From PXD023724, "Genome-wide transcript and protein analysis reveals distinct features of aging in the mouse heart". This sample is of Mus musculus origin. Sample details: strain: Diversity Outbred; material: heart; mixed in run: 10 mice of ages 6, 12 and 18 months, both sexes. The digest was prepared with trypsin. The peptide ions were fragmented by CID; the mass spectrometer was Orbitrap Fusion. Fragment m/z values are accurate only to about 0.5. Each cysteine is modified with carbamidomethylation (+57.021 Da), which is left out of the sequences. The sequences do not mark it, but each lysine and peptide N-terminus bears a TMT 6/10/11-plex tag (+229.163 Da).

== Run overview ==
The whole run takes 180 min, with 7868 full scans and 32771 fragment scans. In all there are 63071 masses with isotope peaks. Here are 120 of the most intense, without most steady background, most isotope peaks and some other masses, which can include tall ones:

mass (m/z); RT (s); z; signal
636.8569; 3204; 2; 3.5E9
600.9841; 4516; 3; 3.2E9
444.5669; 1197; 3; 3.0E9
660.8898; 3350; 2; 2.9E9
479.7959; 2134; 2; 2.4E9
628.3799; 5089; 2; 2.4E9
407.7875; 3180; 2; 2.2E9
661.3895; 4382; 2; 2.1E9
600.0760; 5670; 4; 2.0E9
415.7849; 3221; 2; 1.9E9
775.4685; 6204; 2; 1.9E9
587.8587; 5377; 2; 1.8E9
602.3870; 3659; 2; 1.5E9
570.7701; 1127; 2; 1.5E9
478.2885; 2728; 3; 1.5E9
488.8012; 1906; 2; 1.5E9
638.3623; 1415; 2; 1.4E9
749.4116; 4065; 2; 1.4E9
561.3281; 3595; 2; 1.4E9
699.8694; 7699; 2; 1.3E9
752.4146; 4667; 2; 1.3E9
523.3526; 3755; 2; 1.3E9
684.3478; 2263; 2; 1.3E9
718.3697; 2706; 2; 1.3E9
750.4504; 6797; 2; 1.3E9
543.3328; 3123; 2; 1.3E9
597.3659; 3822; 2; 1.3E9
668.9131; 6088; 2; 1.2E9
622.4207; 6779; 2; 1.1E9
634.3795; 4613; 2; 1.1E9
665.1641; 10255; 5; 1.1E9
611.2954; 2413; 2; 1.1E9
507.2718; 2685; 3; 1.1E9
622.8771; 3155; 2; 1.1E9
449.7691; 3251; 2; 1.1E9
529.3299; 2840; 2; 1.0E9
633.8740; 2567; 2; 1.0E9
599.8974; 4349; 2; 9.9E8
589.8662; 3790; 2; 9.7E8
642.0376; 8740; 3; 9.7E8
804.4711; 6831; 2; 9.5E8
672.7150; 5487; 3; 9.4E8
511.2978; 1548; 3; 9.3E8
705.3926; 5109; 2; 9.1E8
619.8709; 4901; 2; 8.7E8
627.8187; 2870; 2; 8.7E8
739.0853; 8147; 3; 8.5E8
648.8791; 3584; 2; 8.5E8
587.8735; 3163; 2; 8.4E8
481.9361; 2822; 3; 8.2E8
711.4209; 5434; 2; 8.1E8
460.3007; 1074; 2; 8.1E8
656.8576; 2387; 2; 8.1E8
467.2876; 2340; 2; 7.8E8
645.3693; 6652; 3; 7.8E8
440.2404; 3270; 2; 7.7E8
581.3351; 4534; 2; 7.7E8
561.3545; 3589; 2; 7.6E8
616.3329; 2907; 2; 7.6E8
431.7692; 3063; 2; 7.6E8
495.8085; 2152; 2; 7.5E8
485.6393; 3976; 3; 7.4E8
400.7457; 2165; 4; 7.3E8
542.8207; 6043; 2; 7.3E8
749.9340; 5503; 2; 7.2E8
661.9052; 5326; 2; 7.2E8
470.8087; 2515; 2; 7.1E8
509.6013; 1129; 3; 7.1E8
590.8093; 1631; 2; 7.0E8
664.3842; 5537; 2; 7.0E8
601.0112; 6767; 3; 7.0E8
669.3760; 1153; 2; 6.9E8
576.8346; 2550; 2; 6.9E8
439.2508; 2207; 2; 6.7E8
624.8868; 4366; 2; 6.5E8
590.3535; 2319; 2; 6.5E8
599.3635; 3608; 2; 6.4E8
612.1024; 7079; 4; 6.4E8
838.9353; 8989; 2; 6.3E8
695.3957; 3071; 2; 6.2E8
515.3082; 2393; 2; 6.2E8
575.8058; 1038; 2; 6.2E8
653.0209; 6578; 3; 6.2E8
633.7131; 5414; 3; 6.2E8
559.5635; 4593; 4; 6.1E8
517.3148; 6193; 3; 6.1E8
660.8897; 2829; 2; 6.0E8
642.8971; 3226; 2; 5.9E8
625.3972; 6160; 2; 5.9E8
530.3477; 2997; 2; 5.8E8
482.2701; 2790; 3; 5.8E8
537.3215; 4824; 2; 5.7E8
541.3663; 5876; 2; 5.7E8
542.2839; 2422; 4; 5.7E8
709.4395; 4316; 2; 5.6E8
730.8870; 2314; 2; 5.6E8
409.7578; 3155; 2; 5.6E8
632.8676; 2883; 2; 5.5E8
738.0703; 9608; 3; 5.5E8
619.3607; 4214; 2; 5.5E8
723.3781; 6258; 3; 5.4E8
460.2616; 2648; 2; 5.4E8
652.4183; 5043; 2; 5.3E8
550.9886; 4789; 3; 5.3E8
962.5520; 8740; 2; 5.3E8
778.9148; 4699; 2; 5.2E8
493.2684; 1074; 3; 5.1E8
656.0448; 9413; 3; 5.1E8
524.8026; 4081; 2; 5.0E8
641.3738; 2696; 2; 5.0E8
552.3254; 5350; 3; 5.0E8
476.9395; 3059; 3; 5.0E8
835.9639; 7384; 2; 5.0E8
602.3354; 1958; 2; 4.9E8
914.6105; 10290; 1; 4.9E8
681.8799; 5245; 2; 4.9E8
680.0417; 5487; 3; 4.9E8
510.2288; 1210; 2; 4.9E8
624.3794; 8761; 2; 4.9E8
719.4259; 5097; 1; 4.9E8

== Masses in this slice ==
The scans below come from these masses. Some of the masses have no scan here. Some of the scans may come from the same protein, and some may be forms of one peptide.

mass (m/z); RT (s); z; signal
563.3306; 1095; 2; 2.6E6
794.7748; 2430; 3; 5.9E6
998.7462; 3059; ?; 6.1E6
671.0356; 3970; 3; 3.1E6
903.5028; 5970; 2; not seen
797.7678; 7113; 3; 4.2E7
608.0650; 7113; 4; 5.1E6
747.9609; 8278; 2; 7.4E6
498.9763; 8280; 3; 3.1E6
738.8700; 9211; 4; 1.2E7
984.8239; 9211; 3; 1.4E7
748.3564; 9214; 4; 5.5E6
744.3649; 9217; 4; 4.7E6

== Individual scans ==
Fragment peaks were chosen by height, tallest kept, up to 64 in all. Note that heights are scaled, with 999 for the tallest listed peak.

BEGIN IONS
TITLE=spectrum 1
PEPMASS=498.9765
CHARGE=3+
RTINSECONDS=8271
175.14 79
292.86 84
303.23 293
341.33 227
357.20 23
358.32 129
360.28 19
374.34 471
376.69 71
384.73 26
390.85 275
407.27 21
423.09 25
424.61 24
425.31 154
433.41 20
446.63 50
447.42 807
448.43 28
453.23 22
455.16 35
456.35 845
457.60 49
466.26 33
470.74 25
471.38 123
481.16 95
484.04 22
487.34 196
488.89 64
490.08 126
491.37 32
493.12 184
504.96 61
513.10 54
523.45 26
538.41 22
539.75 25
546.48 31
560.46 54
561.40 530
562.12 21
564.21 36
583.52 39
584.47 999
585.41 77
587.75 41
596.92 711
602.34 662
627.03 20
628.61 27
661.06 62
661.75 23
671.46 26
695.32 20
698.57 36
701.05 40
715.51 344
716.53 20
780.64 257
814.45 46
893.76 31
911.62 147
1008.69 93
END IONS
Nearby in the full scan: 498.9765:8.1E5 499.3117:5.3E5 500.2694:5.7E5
First choice: AAVLPVLDLAQR
Confidence in the match: high, 99%
From: NADH dehydrogenase [ubiquinone] flavoprotein 2, mitochondrial (Ndufv2, Q9D6J6)
Assignments: b4 at 584.47 | y8++ at 456.35 | b7++ at 447.42 | b10++ at 596.92 | y5 at 602.34 | b9++ at 561.40 | y3 at 374.34 | y6 at 715.51 | y2 at 303.23 | b6++ at 390.85 | b6 at 780.64 | b5++ at 341.33 | y4 at 487.34 | precursor-H2O+++ at 493.12 | y8 at 911.62 | y6++ at 358.32 | b3 at 471.38 | b8 at 1008.69 | b4++ or y5-H2O++ at 292.86 | y1 at 175.14 | b11++ at 661.06 | y9++ at 513.10 | y7 at 814.45 | b7 at 893.76 | y6 isotope at 716.53

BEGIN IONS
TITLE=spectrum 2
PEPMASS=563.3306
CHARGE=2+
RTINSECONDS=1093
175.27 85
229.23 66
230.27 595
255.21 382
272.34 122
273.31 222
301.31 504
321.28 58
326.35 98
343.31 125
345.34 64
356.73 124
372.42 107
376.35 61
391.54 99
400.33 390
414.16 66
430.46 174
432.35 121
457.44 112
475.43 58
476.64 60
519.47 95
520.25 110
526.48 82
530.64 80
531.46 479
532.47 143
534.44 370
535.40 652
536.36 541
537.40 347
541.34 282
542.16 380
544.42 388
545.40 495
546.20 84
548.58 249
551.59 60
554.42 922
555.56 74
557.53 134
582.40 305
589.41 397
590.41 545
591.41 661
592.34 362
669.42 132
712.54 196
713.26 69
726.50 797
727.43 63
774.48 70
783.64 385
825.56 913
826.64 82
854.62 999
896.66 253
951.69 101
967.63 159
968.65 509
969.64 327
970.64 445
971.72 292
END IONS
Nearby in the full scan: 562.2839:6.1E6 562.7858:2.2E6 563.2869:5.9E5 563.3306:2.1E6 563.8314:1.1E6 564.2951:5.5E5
First choice: AVGSPAAAPR
Confidence in the match: high, 99%
From: Coiled-coil-helix-coiled-coil-helix domain-containing protein 2 (Chchd2, Q9D1L0)
Assignments: b8 at 854.62 | precursor-H2O++ at 554.42 | y9 at 825.56 | y8 at 726.50 | b1 at 301.31 | b2 at 400.33 | b4 at 544.42 | b7 at 783.64 | y6 at 582.40 | a1 at 273.31 | b6 at 712.54 | y7 at 669.42 | y3 at 343.31 | y2 at 272.34 | b3 at 457.44 | a2 at 372.42 | b9 at 951.69 | y3-NH3 or y7-H2O++ at 326.35 | y1 at 175.27 | b4-H2O at 526.48 | y9 isotope at 826.64 | y8 isotope at 727.43

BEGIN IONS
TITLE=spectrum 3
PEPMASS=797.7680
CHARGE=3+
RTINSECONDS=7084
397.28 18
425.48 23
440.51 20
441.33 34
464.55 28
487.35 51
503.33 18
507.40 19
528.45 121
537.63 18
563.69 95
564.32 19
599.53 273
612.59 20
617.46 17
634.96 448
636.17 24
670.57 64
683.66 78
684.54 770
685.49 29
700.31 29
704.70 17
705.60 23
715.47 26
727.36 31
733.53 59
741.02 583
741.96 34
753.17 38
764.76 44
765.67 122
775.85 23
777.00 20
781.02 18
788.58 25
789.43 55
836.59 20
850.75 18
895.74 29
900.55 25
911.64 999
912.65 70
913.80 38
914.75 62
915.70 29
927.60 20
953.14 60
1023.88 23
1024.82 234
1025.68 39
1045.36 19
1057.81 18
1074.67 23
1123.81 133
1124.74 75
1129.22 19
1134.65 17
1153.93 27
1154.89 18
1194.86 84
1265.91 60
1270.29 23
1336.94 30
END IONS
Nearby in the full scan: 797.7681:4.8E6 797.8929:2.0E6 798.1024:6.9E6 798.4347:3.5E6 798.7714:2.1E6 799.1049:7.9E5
Compared with scan 1, the neutral mass is about 896.37 Da heavier. Shared peaks include that scan's y4 and y8. Shifted by that mass, divided by the ion's charge: that scan's b7++ to 895.74 (b15++ here).
First choice: NYPEGHQAAAVLPVLDLAQR
Confidence in the match: high, 99%
From: NADH dehydrogenase [ubiquinone] flavoprotein 2, mitochondrial (Ndufv2, Q9D6J6)
Assignments: y8 at 911.64 | b11++ at 684.54 | b12++ at 741.02 | b10++ at 634.96 | b9++ at 599.53 | y9 or y19++ at 1024.82 | y10 at 1123.81 | b7++ at 528.45 | b8++ at 563.69 | y11 at 1194.86 | y10 isotope at 1124.74 | y8 isotope at 912.65 | b16++ at 953.14 | y12 at 1265.91 | b4 at 733.53 | y4 at 487.35 | y13 at 1336.94 | b15++ at 895.74 | b6 at 927.60 | b2 at 507.40

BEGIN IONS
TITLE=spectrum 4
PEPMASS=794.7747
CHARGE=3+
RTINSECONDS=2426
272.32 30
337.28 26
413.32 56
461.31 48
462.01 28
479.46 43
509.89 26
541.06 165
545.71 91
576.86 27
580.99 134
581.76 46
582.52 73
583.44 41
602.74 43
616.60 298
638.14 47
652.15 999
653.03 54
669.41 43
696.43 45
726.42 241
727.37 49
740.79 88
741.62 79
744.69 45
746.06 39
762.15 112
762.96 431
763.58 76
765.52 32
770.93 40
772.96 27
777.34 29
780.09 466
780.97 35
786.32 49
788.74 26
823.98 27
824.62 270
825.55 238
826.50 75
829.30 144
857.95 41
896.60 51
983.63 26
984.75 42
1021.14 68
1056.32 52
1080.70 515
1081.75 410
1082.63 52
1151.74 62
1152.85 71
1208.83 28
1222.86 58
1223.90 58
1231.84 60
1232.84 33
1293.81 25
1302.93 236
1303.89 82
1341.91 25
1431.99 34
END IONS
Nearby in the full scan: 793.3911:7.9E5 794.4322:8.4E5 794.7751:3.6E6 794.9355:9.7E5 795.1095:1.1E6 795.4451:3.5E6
Relative to scan 2, the neutral mass is about 1256.66 Da heavier. The peaks in common include scan 2's y2, y6, y7, y8 and y9.
First choice: RAPAAQPPAAAAPSAVGSPAAAPR
Confidence in the match: high, 99%
From: Coiled-coil-helix-coiled-coil-helix domain-containing protein 2 (Chchd2, Q9D1L0)
Assignments: b12++ at 652.15 | y12 at 1080.70 | y12 isotope at 1081.75 | b11++ at 616.60 | b6 at 824.62 | y8 at 726.42 | y9 at 825.55 | b12 at 1302.93 | y12++ at 541.06 | b16++ at 829.30 | b10++ at 580.99 | b9++ at 545.71 | b12 isotope at 1303.89 | y9 isotope at 826.50 | y6 at 582.52 | y13 at 1151.74 | b11 at 1231.84 | y14 at 1222.86 | b22++ at 1056.32 | y10 at 896.60 | y8 isotope at 727.37 | b5 at 696.43 | y7 at 669.41 | b11 isotope at 1232.84 | y2 at 272.32 | y11 at 983.63 | b8++ at 509.89 | y15 at 1293.81

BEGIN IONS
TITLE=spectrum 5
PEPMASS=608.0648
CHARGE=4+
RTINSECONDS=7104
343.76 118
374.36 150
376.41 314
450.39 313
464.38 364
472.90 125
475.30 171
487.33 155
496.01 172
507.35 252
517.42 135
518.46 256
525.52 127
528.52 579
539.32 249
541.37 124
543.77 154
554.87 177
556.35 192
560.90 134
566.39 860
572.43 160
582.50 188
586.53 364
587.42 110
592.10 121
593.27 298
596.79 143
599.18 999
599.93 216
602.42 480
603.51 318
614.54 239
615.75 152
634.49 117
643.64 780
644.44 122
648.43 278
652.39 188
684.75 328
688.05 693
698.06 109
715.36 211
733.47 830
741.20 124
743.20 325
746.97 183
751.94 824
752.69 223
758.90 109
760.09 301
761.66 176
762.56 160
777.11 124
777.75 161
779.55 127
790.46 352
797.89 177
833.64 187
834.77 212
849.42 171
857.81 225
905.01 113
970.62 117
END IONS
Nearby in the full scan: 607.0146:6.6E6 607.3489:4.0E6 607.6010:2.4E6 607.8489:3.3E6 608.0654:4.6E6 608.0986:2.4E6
First choice: no reliable match

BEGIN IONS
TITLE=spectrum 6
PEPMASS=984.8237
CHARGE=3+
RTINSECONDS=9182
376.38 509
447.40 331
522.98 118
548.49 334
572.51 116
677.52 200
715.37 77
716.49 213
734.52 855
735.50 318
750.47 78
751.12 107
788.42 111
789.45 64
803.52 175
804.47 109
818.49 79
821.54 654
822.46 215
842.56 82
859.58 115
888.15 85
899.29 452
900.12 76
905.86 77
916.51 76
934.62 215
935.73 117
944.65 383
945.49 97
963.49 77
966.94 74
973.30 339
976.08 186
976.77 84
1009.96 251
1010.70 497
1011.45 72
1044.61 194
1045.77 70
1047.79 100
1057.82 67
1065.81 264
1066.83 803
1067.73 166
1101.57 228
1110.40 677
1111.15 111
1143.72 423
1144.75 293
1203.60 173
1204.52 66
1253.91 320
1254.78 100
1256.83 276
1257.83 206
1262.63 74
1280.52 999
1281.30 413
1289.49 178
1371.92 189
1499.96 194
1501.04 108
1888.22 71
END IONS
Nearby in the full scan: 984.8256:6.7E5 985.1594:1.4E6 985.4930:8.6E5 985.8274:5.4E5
First choice: AEGSDVANAVLDGADCIMLSGETAK
Confidence in the match: high, 99%
From: Pyruvate kinase PKM (Pkm, P52480)
Assignments: b24-H2O++ at 1280.52 | y5 at 734.52 | b19++ at 1066.83 | b20++ at 1110.40 | y6 at 821.54 | y1 at 376.38 | b10 at 1143.72 | b17++ at 944.65 | y3 at 548.49 | y2 at 447.40 | b23++ at 1253.91 | y5 isotope at 735.50 | b10 isotope at 1144.75 | b11 at 1256.83 | y8 at 1065.81 | b18++ at 1009.96 | y6 isotope at 822.46 | y7 at 934.62 | y5-H2O at 716.49 | b11 isotope at 1257.83 | y4 at 677.52 | b14 at 1499.96 | b9 at 1044.61 | b12 at 1371.92 | b24++ at 1289.49 | y6-H2O at 803.52 | b9++ at 522.98 | y7 isotope at 935.73 | b10++ at 572.51 | b7 at 859.58 | b6 at 788.42 | y6-H2O isotope at 804.47 | b14 isotope at 1501.04 | y18++ at 1047.79 | b16++ at 888.15 | b14++ at 750.47 | y15++ at 905.86 | y7-H2O at 916.51 | b9 isotope at 1045.77 | b19-H2O++ at 1057.82 | b6 isotope at 789.45

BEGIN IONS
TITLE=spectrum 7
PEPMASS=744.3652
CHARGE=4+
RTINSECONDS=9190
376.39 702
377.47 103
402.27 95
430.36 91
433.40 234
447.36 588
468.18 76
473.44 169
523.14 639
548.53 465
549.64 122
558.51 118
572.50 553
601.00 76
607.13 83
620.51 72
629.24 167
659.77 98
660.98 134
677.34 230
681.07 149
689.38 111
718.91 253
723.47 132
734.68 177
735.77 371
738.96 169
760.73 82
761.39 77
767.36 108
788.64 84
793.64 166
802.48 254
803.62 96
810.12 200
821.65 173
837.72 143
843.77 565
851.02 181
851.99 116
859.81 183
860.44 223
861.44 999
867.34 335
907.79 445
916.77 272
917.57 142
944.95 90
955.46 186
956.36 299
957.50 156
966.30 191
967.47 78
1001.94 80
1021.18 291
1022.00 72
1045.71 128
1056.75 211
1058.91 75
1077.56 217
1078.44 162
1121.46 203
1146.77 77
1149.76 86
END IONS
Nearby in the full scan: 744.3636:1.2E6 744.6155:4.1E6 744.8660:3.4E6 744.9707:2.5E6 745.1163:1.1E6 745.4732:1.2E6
First choice: unidentified

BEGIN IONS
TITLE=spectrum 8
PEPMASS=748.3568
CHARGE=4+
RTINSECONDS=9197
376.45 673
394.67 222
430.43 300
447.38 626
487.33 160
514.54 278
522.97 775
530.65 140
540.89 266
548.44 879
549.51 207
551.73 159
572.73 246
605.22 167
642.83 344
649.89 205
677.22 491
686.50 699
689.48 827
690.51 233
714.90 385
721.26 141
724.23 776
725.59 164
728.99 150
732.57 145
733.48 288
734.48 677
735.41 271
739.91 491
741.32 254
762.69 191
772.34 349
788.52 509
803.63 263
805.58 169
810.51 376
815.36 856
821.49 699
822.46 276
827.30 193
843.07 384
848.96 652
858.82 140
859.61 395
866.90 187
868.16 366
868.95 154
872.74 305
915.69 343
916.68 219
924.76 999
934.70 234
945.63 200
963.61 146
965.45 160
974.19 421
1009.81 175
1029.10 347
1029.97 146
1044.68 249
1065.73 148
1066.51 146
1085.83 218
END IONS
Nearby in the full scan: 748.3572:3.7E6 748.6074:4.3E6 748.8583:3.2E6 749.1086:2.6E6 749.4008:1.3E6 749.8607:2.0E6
Compared with scan 6, this peptide measures about 37.95 Da heavier. The peaks in common include that scan's b9, y1, y2, y3, y5, y6, y7 and y8. Shifted by that mass, divided by the ion's charge: scan 6's b17++ to 963.61, b18++ to 1029.10, b19++ to 1085.83, y15++ to 924.76.
First choice: AEGSDVANAVLDGADCIMLSGETAK plus a calcium ion in place of two protons (+37.947 Da), site not determined
Confidence in the match: fairly high, 90%
From: Pyruvate kinase PKM (Pkm, P52480)
Assignments: y15++ at 924.76 | y3 at 548.44 | b5 at 689.48 | b12++ at 686.50 | y6 at 821.49 | y5 at 734.48 | y1 at 376.45 | y2 at 447.38 | b6 at 788.52 | y16++ at 974.19 | b13++ at 714.90 | y13++ at 810.51 | y14++ at 868.16 | b18++ at 1029.10 | y6 isotope at 822.46 | y5 isotope at 735.41 | b9 at 1044.68 | y7 at 934.70 | b5 isotope at 690.51 | b19++ at 1085.83 | y3 isotope at 549.51 | y17++ at 1009.81 | b3 at 487.33 | y8 at 1065.73 | b17++ at 963.61

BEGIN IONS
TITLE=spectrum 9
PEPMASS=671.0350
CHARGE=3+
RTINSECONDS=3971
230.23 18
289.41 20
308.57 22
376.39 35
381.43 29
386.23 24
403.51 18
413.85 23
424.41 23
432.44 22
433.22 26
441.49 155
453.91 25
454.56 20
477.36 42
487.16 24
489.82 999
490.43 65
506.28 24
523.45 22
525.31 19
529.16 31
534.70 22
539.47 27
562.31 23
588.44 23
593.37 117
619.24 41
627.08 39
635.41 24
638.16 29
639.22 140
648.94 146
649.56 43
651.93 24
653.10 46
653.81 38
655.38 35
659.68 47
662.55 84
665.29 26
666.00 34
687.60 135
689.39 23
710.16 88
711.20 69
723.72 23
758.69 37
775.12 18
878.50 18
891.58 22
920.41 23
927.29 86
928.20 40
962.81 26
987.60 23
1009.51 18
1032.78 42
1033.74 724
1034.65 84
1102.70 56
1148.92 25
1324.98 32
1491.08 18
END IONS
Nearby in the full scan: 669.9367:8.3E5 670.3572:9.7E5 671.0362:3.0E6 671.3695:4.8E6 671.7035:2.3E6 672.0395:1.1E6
First choice: YAENRN[+0.9840]AFGAPLTK
Confidence in the match: fairly high, 90%
Other candidates: YAEN[+0.9840]RNAFGAPLTK (very low, 5%)
Localization is not certain.
From: Short-chain specific acyl-CoA dehydrogenase, mitochondrial (Acads, Q07417)
Assignments for the first candidate: b6++ at 489.82 | y8 at 1033.74 | y4 at 687.60 | b3 at 593.37 | y11++ at 710.16 | y8 isotope at 1034.65 | y10++ at 653.10 | y2 at 477.36 | y5 at 758.69 | y1 at 376.39 | y7 at 962.81 | b4-H2O at 689.39 | b5++ at 432.44

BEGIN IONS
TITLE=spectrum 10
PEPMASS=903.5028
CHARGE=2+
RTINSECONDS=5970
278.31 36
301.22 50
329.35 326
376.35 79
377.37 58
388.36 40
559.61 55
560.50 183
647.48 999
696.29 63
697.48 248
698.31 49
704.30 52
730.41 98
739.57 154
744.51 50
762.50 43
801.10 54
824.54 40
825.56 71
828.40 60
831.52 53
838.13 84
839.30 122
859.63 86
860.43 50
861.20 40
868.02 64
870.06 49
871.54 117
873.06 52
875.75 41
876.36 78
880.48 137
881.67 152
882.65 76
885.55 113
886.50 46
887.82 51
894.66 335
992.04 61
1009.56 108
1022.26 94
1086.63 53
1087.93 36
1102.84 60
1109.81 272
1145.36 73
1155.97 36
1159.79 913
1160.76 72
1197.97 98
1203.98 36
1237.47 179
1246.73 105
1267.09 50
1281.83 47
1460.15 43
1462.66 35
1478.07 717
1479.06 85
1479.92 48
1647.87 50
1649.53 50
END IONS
First choice: VPVGDSFLDSPSK
Confidence in the match: high, 99%
From: Supervillin (Svil, Q8K4L3)
Assignments: y4 at 647.48 | b9 at 1159.79 | y12 at 1478.07 | precursor-H2O++ at 894.66 | b1 at 329.35 | y8 at 1109.81 | b5 at 697.48 | y3 at 560.50 | y12++ at 739.57 | b10 at 1246.73 | y12-H2O++ at 730.41 | y12 isotope at 1479.06 | y1 at 376.35 | b9 isotope at 1160.76 | a1 at 301.22 | y5-H2O at 744.51 | b5 isotope at 698.31 | y10 at 1281.83 | y5 at 762.50

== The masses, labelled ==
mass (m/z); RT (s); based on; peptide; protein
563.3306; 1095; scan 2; AVGSPAAAPR; Chchd2
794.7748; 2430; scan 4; RAPAAQPPAAAAPSAVGSPAAAPR; Chchd2
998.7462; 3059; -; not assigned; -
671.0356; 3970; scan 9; YAENRN[+0.9840]AFGAPLTK (site uncertain); Acads
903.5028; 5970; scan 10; VPVGDSFLDSPSK; Svil
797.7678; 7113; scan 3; NYPEGHQAAAVLPVLDLAQR; Ndufv2
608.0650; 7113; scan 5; not assigned; -
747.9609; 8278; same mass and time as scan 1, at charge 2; AAVLPVLDLAQR; Ndufv2
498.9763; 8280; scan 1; AAVLPVLDLAQR; Ndufv2
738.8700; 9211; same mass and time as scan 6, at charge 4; AEGSDVANAVLDGADCIMLSGETAK; Pkm
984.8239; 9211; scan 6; AEGSDVANAVLDGADCIMLSGETAK; Pkm
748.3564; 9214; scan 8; AEGSDVANAVLDGADCIMLSGETAK and a calcium ion in place of two protons (+37.947 Da), position not fixed by the fragments; Pkm
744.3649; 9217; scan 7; not assigned; -

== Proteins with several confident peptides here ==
- Scans 1 and 3: 2 peptides of NADH dehydrogenase [ubiquinone] flavoprotein 2, mitochondrial (Ndufv2, Q9D6J6). These scans cover residues 68-87 of its 248 residues.
- Scans 2 and 4: 2 peptides of Coiled-coil-helix-coiled-coil-helix domain-containing protein 2 (Chchd2, Q9D1L0). These scans cover residues 28-51 of its 153 residues.